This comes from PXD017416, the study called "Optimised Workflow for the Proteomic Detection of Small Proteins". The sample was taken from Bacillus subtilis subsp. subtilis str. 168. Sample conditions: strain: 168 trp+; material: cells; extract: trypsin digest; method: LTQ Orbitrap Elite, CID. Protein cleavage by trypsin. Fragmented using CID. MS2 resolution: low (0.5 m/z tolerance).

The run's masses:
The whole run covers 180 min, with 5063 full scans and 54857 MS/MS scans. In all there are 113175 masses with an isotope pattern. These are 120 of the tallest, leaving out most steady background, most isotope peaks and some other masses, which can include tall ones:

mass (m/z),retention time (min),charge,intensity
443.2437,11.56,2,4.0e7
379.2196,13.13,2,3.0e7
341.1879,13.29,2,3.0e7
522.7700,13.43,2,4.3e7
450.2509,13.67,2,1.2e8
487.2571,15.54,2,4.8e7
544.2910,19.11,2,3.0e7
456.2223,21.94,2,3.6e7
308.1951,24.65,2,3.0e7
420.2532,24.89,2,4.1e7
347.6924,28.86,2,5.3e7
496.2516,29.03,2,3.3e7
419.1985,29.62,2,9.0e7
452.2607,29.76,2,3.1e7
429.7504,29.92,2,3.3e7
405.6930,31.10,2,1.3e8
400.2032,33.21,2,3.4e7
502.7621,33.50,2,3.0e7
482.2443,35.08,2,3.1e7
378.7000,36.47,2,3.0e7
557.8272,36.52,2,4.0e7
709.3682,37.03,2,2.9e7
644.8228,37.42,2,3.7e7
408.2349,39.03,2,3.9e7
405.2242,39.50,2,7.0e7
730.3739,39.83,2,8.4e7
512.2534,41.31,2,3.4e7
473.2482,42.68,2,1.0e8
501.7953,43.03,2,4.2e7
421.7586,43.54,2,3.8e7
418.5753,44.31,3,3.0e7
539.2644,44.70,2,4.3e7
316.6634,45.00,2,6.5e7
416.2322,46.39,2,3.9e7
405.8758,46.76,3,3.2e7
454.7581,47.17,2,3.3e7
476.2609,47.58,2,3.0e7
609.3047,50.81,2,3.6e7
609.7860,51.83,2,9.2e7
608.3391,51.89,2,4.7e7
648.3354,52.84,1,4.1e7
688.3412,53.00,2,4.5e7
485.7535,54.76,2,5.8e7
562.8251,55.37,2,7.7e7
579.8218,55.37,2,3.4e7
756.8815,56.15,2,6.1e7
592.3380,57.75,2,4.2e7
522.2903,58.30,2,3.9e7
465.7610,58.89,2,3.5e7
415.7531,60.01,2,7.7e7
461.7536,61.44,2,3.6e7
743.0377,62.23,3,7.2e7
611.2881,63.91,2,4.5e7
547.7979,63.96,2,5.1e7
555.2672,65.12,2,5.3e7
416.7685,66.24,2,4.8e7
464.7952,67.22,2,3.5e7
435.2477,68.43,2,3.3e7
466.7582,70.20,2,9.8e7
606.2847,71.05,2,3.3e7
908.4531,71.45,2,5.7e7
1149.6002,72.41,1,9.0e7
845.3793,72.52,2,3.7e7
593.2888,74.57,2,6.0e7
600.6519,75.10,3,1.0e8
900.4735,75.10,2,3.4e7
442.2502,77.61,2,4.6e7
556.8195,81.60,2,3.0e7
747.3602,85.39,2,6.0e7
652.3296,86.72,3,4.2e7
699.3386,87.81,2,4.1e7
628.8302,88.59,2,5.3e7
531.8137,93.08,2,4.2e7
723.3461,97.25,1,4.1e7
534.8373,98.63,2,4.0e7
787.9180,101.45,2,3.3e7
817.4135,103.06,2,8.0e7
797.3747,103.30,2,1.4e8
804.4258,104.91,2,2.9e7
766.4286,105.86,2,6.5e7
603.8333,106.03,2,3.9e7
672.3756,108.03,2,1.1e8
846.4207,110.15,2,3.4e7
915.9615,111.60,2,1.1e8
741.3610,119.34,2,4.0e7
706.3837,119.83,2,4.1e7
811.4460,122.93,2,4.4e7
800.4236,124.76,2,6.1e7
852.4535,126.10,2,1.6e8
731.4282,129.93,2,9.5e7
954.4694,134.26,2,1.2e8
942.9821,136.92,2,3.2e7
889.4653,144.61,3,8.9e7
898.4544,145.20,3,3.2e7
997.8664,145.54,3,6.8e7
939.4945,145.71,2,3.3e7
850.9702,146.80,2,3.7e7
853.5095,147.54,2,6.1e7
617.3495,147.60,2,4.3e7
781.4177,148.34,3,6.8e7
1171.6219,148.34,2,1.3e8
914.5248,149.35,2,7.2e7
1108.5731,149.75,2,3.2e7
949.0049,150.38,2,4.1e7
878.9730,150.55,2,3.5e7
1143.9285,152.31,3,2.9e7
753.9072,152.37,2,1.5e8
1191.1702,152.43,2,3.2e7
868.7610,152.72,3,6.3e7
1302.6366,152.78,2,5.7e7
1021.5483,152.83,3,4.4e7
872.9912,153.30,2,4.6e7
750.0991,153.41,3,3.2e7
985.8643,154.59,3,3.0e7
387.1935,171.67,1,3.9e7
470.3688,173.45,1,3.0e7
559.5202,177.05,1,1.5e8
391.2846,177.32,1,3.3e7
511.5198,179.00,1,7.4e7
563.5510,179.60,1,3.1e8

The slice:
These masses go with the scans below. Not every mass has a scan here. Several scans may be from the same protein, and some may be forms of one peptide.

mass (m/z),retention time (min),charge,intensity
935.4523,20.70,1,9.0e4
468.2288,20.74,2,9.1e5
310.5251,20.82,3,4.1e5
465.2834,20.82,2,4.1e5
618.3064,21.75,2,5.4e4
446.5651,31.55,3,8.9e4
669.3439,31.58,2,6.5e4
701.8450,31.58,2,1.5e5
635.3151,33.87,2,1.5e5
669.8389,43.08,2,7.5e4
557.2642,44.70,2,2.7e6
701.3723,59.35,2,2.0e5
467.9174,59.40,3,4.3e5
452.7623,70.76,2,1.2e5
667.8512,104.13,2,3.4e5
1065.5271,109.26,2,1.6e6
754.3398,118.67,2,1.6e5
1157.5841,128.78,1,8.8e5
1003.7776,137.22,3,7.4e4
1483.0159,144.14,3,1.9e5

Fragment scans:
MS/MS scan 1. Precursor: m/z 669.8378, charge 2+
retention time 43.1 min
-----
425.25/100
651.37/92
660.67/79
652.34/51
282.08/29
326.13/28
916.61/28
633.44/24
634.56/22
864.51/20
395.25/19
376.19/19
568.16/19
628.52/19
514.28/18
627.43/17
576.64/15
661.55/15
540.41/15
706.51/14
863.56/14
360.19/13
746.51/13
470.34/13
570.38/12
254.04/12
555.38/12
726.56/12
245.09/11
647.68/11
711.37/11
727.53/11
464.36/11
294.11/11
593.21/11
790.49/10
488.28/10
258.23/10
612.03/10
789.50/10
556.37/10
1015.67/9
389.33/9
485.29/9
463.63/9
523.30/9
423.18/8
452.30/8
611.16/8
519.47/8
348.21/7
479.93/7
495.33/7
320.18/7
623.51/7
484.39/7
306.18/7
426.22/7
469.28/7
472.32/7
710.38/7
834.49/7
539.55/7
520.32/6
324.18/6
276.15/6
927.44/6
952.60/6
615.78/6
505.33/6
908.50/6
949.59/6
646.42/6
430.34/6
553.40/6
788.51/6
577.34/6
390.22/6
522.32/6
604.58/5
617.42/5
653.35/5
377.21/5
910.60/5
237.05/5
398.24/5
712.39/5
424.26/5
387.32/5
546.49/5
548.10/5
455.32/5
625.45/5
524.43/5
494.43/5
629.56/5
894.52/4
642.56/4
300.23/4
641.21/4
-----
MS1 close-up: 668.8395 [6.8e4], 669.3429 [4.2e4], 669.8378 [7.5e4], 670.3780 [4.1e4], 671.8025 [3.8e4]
Match: GEHVGLIGAN(+0.98)GEGK
How sure: 98%
Annotated peaks: y5 (505.33), y7 (633.44), y8 (746.51), y10 (916.61), y11 (1015.67), b3 (324.18), b4 (423.18), b7 (706.51), b9 (834.49), b10 (949.59), y5-NH3 (488.28), b3-H2O (306.18), a4 (395.25), a5 (452.30), precursor-H2O++ (660.67)

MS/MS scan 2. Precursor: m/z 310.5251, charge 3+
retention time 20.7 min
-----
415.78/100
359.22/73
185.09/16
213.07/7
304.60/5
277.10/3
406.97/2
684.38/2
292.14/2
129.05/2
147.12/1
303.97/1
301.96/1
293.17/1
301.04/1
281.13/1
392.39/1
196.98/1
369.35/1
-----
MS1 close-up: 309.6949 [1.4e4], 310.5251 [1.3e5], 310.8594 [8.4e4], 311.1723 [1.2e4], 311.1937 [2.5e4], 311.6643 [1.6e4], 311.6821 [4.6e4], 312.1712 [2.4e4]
Match: VIRPSMVK
How sure: 99%
Annotated peaks: y7++ (415.78), b2 (213.07), b5++ (277.10), b6 (684.38), y7-H2O++ (406.97), a2 or b3++ (185.09), y6++ or y3-H2O (359.22), precursor-H2O+++ (304.60)

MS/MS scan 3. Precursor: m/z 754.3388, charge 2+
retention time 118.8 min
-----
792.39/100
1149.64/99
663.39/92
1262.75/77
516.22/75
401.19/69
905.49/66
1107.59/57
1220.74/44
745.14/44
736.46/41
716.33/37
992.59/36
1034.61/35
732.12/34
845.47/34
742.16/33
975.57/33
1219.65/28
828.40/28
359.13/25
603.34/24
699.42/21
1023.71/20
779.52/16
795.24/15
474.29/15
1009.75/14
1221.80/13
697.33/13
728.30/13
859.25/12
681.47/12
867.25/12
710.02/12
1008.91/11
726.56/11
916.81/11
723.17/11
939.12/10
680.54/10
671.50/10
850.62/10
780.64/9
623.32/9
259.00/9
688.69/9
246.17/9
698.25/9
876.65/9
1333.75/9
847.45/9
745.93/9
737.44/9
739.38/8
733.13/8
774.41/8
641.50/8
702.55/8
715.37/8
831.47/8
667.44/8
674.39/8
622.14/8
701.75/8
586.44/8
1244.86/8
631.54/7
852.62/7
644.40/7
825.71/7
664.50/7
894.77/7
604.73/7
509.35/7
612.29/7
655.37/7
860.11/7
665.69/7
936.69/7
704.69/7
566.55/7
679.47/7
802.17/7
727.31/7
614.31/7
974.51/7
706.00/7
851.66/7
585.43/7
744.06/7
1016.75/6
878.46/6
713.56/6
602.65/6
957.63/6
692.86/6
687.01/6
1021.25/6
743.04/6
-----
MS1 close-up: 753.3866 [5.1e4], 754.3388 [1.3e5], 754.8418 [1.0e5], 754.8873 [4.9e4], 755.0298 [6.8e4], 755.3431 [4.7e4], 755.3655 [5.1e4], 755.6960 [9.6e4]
Match: NMLDELEFDPER
How sure: 99%
Annotated peaks: y3 (401.19), y4 (516.22), y5 (663.39), y6 (792.39), y7 (905.49), y8 (1034.61), y9 (1149.64), y10 (1262.75), y11++ (697.33), b2 (246.17), b3 (359.13), b4 (474.29), b5 (603.34), b6 (716.33), b7 (845.47), b8 (992.59), b9 (1107.59), b11 (1333.75), y6-H2O (774.41), b5-H2O (585.43), b5-NH3 (586.44), b6-NH3 (699.42), b7-NH3 (828.40), b8-H2O (974.51), precursor-H2O++ (745.14), y5 isotope (664.50)

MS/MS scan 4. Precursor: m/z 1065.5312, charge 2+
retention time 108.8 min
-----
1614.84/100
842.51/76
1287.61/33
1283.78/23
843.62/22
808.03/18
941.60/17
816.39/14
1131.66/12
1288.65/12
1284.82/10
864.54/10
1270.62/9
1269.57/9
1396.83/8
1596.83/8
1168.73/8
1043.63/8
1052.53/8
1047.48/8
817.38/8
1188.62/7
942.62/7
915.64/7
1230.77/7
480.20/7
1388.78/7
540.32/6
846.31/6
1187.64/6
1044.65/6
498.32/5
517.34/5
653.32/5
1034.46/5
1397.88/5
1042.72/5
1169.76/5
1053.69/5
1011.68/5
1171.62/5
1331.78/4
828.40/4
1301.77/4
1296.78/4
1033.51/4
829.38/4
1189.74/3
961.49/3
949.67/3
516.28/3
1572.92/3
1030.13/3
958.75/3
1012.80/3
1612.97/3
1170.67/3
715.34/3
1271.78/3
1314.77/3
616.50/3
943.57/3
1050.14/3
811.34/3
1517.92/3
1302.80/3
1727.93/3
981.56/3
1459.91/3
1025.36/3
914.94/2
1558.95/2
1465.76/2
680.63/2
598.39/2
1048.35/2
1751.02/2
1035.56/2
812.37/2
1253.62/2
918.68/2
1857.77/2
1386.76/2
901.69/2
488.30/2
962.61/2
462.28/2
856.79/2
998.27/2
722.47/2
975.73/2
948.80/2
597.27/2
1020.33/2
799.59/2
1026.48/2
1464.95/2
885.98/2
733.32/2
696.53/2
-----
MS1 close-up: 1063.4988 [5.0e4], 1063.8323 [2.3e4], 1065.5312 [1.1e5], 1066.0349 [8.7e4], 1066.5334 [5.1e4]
Match: TLSTLPEGTVSEVYLSYDR
How sure: 98%
Annotated peaks: y4 (540.32), y5 (653.32), y6 (816.39), y7 (915.64), y9 (1131.66), y10 (1230.77), y11 (1331.78), y12 (1388.78), y13 (1517.92), y14 (1614.84), y14++ (808.03), y15 (1727.93), y15++ (864.54), b5 (516.28), y14-H2O (1596.83), b5-H2O (498.32), b10-H2O (981.56), b13-H2O (1296.78), b14-H2O (1459.91), b15-H2O (1572.92), y6 isotope (817.38)

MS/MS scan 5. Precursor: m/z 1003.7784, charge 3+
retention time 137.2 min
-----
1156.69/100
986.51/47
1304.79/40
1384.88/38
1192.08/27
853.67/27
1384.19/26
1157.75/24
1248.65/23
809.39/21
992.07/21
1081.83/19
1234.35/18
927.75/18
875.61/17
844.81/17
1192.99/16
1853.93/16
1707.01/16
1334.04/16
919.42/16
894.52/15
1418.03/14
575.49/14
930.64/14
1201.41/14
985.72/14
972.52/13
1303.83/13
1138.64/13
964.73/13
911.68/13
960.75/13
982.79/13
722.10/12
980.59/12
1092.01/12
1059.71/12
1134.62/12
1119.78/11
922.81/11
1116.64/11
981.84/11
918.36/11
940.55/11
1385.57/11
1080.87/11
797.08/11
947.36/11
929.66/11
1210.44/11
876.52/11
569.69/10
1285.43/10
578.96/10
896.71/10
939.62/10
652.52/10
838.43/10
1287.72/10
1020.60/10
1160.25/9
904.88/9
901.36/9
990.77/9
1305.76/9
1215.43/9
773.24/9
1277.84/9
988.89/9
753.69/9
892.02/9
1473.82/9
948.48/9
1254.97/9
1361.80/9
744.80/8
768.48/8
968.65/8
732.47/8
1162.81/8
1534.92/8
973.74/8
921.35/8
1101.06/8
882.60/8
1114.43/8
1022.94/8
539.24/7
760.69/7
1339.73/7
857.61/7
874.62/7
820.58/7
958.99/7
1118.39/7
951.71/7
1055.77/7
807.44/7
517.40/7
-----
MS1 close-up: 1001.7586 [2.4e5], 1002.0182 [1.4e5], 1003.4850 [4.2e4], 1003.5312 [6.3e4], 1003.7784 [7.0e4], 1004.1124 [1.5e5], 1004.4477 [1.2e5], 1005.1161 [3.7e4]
Match: ETNNNTC(+57.02)IEEVWSEFPSYTQYEIR
How sure: 90%
Annotated peaks: y6 (809.39), y7 (972.52), y8 (1059.71), y9 (1156.69), y9++ (578.96), y10 (1303.83), y12++ (760.69), y13++ (853.67), b8 (947.36), b11 (1304.79), b14 (1707.01), b15 (1853.93), b15++ (927.75), b18++ (1101.06), b22++ (1361.80), y9-H2O (1138.64), b11-NH3 (1287.72), y9 isotope (1157.75), b11 isotope (1305.76)

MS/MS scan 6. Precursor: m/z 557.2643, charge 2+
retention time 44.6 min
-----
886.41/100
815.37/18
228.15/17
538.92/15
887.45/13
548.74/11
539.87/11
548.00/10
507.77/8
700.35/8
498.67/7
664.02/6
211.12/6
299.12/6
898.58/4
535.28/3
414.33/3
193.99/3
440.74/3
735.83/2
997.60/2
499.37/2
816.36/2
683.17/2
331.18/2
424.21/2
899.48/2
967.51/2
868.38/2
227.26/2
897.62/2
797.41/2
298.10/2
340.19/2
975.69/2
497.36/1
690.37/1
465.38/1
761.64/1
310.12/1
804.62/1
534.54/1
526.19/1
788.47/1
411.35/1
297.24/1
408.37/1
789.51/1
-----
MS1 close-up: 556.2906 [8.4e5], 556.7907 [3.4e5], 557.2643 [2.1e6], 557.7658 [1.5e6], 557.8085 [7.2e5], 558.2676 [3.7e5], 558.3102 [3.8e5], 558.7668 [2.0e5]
Match: VQADFENYK
How sure: 99%
Annotated peaks: y5 (700.35), y6 (815.37), y7 (886.41), y8++ (507.77), b2 (228.15), b3 (299.12), b4 (414.33), b6 (690.37), y4-H2O (535.28), y8-H2O++ (498.67), b2-NH3 (211.12), precursor-H2O++ (548.00), y6 isotope (816.36), y7 isotope (887.45)

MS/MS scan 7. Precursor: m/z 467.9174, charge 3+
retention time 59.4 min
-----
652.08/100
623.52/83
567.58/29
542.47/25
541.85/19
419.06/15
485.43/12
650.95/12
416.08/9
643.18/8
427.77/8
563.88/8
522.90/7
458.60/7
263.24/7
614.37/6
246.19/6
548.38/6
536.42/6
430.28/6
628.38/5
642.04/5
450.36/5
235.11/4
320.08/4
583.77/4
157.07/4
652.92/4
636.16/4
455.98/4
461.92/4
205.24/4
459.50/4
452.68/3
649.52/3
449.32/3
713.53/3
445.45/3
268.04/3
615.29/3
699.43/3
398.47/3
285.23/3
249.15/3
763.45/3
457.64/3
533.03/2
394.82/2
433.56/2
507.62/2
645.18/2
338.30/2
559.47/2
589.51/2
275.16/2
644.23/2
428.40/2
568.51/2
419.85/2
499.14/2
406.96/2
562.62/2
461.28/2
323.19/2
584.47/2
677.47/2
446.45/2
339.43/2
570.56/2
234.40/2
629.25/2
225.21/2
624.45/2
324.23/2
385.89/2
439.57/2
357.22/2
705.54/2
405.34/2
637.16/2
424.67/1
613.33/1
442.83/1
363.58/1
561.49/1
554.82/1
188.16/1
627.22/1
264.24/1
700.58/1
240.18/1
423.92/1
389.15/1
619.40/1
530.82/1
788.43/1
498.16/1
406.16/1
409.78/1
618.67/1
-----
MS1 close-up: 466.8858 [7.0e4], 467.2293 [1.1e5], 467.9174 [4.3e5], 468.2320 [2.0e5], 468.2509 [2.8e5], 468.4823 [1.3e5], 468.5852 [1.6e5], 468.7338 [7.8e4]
Match: VGYLDQHTVLEK
How sure: 99%
Annotated peaks: y7++ (427.77), y8++ (485.43), y9++ (541.85), y10++ (623.52), y10+++ (416.08), y11++ (652.08), b2 (157.07), b3 (320.08), b5 (548.38), y7-H2O++ or y7-NH3++ (419.06), y11-H2O++ or y11-NH3++ (643.18)

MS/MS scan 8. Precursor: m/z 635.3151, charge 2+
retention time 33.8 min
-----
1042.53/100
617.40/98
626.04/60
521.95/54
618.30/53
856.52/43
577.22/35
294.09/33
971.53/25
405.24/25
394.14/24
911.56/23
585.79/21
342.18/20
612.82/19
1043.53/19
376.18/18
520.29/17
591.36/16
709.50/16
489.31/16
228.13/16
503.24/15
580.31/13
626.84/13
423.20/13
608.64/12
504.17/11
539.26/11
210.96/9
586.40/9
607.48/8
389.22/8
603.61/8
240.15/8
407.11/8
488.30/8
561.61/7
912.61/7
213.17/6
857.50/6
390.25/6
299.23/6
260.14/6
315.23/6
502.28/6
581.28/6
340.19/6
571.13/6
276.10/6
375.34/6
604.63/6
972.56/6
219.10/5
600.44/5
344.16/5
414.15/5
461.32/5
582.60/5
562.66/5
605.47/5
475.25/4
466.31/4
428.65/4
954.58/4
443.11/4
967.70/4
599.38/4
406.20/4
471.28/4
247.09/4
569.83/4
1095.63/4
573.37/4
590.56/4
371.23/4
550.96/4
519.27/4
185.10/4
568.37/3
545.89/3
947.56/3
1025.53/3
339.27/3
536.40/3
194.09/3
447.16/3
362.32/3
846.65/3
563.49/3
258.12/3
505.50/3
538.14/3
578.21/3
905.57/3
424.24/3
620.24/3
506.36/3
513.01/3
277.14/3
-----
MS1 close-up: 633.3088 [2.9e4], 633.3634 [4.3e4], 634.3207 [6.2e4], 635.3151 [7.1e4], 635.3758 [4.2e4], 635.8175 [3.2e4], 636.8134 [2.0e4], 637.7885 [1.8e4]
Relative to scan 6, the neutral mass is about 156.10 Da heavier. The peaks in common include scan 6's b2, b3 and b4. Shifted by that mass, divided by the ion's charge: that scan's y5 to 856.52 (y6 here), y6 to 971.53 (y7 here), y7 to 1042.53 (y8 here), y8++ to 585.79 (y9++ here).
Match: VQADFENYKR
How sure: 99%
Annotated peaks: y3 (466.31), y4 (580.31), y5 (709.50), y6 (856.52), y7 (971.53), y8 (1042.53), y8++ (521.95), y9++ (585.79), b2 (228.13), b3 (299.23), b4 (414.15), b9 (1095.63), y8-NH3 (1025.53), precursor-H2O++ (626.04), y4 isotope (581.28), y6 isotope (857.50), y7 isotope (972.56), y8 isotope (1043.53)

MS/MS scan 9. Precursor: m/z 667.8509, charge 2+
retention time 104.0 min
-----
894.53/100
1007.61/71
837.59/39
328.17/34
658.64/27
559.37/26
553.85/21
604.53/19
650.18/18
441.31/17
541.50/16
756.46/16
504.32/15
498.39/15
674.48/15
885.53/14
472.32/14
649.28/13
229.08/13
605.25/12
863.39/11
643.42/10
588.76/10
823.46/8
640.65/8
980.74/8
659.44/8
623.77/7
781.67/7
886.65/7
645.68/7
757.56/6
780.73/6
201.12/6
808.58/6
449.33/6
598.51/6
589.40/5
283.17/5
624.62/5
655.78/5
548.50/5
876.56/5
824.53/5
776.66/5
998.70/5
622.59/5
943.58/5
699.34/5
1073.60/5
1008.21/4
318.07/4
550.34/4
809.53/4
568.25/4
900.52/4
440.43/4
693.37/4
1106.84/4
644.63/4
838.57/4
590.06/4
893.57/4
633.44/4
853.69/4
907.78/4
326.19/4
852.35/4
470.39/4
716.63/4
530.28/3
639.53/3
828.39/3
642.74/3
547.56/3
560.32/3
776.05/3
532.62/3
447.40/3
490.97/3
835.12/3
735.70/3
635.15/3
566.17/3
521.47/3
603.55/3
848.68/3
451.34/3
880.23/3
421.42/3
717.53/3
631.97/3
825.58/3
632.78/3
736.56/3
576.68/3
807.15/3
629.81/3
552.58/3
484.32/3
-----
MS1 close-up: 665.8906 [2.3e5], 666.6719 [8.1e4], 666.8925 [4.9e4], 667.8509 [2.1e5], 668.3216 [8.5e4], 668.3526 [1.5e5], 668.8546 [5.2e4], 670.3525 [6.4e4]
Match: DLVIGYDSPLSR
How sure: 99%
Annotated peaks: y4 (472.32), y5 (559.37), y6 (674.48), y7 (837.59), y8 (894.53), y9 (1007.61), y9++ (504.32), y10++ (553.85), b2 (229.08), b3 (328.17), b4 (441.31), b5 (498.39), b8 (863.39), b10 (1073.60), y8-H2O (876.56), b6-H2O (643.42), a2 (201.12), a5 (470.39), y5 isotope (560.32), y7 isotope (838.57)

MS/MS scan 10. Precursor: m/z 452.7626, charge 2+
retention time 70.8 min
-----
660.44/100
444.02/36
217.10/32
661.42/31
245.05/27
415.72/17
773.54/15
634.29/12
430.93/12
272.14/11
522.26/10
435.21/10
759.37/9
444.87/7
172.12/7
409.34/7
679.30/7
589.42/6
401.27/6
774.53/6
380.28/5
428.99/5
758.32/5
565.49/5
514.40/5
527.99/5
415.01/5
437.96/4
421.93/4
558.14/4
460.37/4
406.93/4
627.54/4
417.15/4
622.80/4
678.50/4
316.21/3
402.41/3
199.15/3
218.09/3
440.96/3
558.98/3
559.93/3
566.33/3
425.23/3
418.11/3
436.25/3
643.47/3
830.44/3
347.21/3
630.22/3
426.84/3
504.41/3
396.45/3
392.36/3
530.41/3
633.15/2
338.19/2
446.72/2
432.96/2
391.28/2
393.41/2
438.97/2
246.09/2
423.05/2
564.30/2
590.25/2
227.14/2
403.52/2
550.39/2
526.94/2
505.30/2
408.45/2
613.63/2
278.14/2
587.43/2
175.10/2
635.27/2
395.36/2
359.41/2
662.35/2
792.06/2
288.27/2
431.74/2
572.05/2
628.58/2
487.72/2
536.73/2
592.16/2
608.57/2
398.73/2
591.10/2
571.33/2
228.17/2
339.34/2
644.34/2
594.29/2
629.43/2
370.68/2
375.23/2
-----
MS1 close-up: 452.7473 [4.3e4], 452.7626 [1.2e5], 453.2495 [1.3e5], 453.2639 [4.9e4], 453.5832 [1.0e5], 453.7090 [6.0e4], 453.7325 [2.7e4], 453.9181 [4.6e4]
Match: MLAELSIK
How sure: 99%
Annotated peaks: y3 (347.21), y4 (460.37), y5 (589.42), y6 (660.44), y7 (773.54), b2 (245.05), b3 (316.21), b5 (558.14), b7 (758.32), b2-H2O (227.14), a2 (217.10), precursor-H2O++ (444.02), y5 isotope (590.25), y6 isotope (661.42), y7 isotope (774.53)

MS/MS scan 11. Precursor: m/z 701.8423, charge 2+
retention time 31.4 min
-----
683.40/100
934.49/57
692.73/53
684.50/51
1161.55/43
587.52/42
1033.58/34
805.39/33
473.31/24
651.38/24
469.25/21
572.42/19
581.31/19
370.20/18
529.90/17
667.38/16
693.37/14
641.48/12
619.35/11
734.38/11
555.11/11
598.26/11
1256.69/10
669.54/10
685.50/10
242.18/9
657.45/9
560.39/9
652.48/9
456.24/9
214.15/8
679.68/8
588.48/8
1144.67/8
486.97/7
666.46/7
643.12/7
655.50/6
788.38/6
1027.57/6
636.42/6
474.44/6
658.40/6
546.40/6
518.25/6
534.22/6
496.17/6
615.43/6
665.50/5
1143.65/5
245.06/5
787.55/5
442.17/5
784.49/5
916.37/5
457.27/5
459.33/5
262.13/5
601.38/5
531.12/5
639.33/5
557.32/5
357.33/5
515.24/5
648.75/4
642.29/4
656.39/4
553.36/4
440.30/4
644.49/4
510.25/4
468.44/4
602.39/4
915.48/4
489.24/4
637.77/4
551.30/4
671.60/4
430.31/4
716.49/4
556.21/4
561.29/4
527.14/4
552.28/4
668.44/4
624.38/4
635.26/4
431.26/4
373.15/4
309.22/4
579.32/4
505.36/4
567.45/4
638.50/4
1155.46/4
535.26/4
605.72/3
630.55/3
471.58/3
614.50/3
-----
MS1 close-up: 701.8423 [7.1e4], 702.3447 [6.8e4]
Match: (+57.02)-ALQVEADNEQTK
How sure: 70%
Annotated peaks: y4 (505.36), y5 (619.35), y6 (734.38), y7 (805.39), y8 (934.49), y9 (1033.58), y10 (1161.55), b2 (242.18), b3 (370.20), b4 (469.25), b5 (598.26), b6 (669.54), b7 (784.49), b9 (1027.57), y5-H2O (601.38), y7-NH3 (788.38), y8-H2O (916.37), y10-H2O (1143.65), y10-H2O++ (572.42), b5-NH3 (581.31), b6-H2O (651.38), a2 (214.15), b11 or y11-H2O (1256.69), precursor-H2O++ (692.73), b6-H2O isotope (652.48)

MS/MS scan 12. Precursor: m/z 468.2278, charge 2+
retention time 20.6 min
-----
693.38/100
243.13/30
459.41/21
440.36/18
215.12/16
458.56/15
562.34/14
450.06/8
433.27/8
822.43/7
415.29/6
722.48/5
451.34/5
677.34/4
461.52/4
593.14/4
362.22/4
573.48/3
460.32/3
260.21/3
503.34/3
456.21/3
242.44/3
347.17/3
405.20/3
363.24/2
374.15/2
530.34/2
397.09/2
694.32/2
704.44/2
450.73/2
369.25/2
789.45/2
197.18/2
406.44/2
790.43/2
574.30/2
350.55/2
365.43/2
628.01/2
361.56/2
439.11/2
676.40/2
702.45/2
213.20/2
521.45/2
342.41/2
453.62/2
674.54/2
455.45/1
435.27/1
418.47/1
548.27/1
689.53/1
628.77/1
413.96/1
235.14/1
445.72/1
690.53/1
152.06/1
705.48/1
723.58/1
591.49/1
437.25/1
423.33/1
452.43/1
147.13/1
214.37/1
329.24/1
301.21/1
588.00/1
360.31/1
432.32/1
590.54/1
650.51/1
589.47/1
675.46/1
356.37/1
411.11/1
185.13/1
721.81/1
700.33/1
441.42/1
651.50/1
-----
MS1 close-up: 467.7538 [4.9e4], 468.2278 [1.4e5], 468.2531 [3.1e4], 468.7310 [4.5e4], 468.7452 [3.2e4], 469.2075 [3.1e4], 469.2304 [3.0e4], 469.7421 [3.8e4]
Match: LEMEASQK
How sure: 99%
Annotated peaks: y3 (362.22), y4 (433.27), y5 (562.34), y6 (693.38), y6++ (347.17), y7 (822.43), b2 (243.13), b3 (374.15), b4 (503.34), b7 (789.45), y4-H2O (415.29), a2 (215.12), precursor-H2O++ (459.41), y6 isotope (694.32)

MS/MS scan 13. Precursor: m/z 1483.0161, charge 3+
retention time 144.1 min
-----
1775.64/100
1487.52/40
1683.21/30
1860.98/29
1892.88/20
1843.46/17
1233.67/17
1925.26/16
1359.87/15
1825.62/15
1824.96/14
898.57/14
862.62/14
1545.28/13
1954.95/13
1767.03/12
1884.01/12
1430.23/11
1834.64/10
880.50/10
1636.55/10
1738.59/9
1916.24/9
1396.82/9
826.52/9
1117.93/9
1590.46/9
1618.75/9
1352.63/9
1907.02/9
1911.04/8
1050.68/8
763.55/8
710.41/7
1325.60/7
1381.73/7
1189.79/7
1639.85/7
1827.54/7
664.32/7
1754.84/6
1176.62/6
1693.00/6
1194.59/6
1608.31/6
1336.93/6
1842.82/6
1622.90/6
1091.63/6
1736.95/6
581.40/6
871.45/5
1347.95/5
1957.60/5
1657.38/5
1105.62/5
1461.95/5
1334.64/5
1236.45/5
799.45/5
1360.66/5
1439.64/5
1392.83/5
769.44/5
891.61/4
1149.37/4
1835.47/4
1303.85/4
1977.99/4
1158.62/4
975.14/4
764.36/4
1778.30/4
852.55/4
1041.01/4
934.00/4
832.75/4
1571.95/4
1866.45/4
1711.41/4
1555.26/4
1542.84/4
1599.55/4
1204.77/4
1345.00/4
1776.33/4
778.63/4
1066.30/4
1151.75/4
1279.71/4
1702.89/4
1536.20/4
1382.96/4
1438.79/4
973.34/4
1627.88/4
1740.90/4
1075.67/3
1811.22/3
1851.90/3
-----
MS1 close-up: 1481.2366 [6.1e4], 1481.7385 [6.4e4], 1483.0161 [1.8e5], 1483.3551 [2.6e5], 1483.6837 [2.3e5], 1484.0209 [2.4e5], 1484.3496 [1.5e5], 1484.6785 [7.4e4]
Match: EGVEAIEAVGQEFDPNLHQAVMQAEDENYGSNIVVEEMQK
How sure: 99%
Annotated peaks: y5 (664.32), y6 (763.55), y7 (862.62), y10 (1176.62), y11 (1233.67), y12 (1396.82), y14 (1639.85), y15 (1754.84), y16 (1884.01), y17 (1954.95), y24++ (1381.73), y25++ (1438.79), y26++ (1487.52), y29++ (1683.21), y31++ (1775.64), y32++ (1824.96), y34++ (1925.26), b8 (799.45), b9 (898.57), b13 (1359.87), b15 (1571.95), b21++ (1117.93), b30++ (1636.55), y14-NH3 (1622.90), y34-H2O++ (1916.24), b6-H2O (581.40), b9-H2O (880.50), y6 isotope (764.36)

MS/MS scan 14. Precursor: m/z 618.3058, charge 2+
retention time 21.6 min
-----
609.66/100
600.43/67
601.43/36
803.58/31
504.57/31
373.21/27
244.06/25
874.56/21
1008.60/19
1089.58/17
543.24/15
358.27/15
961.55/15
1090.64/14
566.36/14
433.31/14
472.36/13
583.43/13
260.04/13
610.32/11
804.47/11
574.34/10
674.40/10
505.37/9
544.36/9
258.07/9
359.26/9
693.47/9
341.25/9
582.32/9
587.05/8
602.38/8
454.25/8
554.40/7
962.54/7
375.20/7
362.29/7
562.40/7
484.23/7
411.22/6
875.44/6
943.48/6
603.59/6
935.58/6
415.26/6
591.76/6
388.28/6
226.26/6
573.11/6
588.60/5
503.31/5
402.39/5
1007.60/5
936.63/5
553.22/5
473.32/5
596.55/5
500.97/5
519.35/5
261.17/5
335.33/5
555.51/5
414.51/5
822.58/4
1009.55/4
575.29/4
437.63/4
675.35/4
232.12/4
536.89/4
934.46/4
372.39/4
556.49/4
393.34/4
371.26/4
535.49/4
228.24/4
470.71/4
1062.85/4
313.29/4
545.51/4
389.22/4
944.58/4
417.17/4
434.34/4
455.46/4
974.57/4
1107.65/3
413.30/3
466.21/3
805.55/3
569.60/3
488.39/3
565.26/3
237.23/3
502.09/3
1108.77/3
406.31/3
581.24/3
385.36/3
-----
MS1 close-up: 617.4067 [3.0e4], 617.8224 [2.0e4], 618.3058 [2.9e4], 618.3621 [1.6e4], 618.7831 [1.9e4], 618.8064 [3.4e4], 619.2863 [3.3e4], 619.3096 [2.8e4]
Match: (+57.02)-SRLEMEASQK
How sure: 40%
Annotated peaks: y3 (362.29), y4 (433.31), y5 (562.40), y6 (693.47), y8 (935.58), b4 (543.24), b5 (674.40), b6 (803.58), b7 (874.56), b8 (961.55), b9 (1089.58), y4-H2O (415.26), b8-H2O (943.48), precursor-H2O++ (609.66), y4 isotope (434.34), b7 isotope (875.44), b8 isotope (962.54), b9 isotope (1090.64)

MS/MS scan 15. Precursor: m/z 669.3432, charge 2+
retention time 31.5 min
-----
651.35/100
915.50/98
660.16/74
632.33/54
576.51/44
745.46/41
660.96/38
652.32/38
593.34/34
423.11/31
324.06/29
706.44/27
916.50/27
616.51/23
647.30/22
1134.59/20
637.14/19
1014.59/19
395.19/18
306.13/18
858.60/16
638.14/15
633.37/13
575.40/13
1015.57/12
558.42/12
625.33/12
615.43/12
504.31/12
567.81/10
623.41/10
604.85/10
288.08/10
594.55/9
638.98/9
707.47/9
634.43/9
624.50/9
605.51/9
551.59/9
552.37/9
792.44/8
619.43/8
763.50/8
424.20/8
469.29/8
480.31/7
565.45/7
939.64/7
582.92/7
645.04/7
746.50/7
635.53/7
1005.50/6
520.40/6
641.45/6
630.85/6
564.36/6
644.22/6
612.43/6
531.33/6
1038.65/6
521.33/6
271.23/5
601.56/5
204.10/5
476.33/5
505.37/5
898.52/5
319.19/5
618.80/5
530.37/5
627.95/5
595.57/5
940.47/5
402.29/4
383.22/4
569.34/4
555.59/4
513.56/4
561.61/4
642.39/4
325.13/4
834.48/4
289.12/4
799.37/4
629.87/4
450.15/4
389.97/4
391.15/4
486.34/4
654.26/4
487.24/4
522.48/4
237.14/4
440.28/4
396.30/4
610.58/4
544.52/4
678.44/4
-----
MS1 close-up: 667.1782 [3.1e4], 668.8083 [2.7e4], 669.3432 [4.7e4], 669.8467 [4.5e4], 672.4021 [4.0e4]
Against scan 1, this peptide measures about 0.99 Da lighter. Recurring here: scan 1's b3, b4, b7 and b9.
Match: GEHVGLIGANGEGK
How sure: 99%
Annotated peaks: y2 (204.10), y5 (504.31), y7 (632.33), y8 (745.46), y9 (858.60), y10 (915.50), y11 (1014.59), y12++ (576.51), b3 (324.06), b4 (423.11), b5 (480.31), b6 (593.34), b7 (706.44), b8 (763.50), b9 (834.48), b11 (1005.50), b12 (1134.59), y5-H2O (486.34), y10-NH3 (898.52), b3-H2O (306.13), a4 (395.19), a7 (678.44), y6 or b6-H2O (575.40), precursor-H2O++ (660.16), b4 isotope (424.20), y5 isotope (505.37), y7 isotope (633.37), b7 isotope (707.47), y8 isotope (746.50), y10 isotope (916.50), y11 isotope (1015.57)

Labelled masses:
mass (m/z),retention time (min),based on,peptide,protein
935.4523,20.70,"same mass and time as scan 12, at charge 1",LEMEASQK,grpE
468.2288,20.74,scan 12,LEMEASQK,grpE
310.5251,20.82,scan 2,VIRPSMVK,grpE
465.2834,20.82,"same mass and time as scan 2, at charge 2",VIRPSMVK,grpE
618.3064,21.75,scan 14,(+57.02)-SRLEMEASQK (only a guess),"grpE, if the peptide is right"
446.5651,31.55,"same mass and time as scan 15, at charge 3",GEHVGLIGANGEGK,yfmM
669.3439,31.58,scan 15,GEHVGLIGANGEGK,yfmM
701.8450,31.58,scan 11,(+57.02)-ALQVEADNEQTK (uncertain),"grpE, if the peptide is right"
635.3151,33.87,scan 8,VQADFENYKR,grpE
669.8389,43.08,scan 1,GEHVGLIGAN(+0.98)GEGK,yfmM
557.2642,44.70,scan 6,VQADFENYK,grpE
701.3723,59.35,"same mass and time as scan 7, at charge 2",VGYLDQHTVLEK,yfmM
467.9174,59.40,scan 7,VGYLDQHTVLEK,yfmM
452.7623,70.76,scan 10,MLAELSIK,recN
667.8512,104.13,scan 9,DLVIGYDSPLSR,yfmM
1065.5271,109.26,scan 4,TLSTLPEGTVSEVYLSYDR,yhdL
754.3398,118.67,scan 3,NMLDELEFDPER,recN
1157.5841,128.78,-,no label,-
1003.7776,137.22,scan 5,ETNNNTC(+57.02)IEEVWSEFPSYTQYEIR,yfmM
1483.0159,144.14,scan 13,EGVEAIEAVGQEFDPNLHQAVMQAEDENYGSNIVVEEMQK,grpE

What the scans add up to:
- Scans 1, 5, 7, 9 and 15: 4 peptides of Uncharacterized ABC transporter ATP-binding protein YfmM (yfmM, O34512). These scans cover residues 29-42, 68-79, 330-341 and 398-421 of its 518 residues.
- Scans 2, 6, 8, 12 and 13: 5 peptides of Protein GrpE (grpE, P15874). These scans cover residues 59-68, 72-79, 130-169 and 177-184 of its 187 residues. Scans 11 and 14 may belong here too.
- Scans 3 and 10: 2 peptides of DNA repair protein RecN (recN, P17894). These scans cover residues 1-8 and 287-298 of its 576 residues.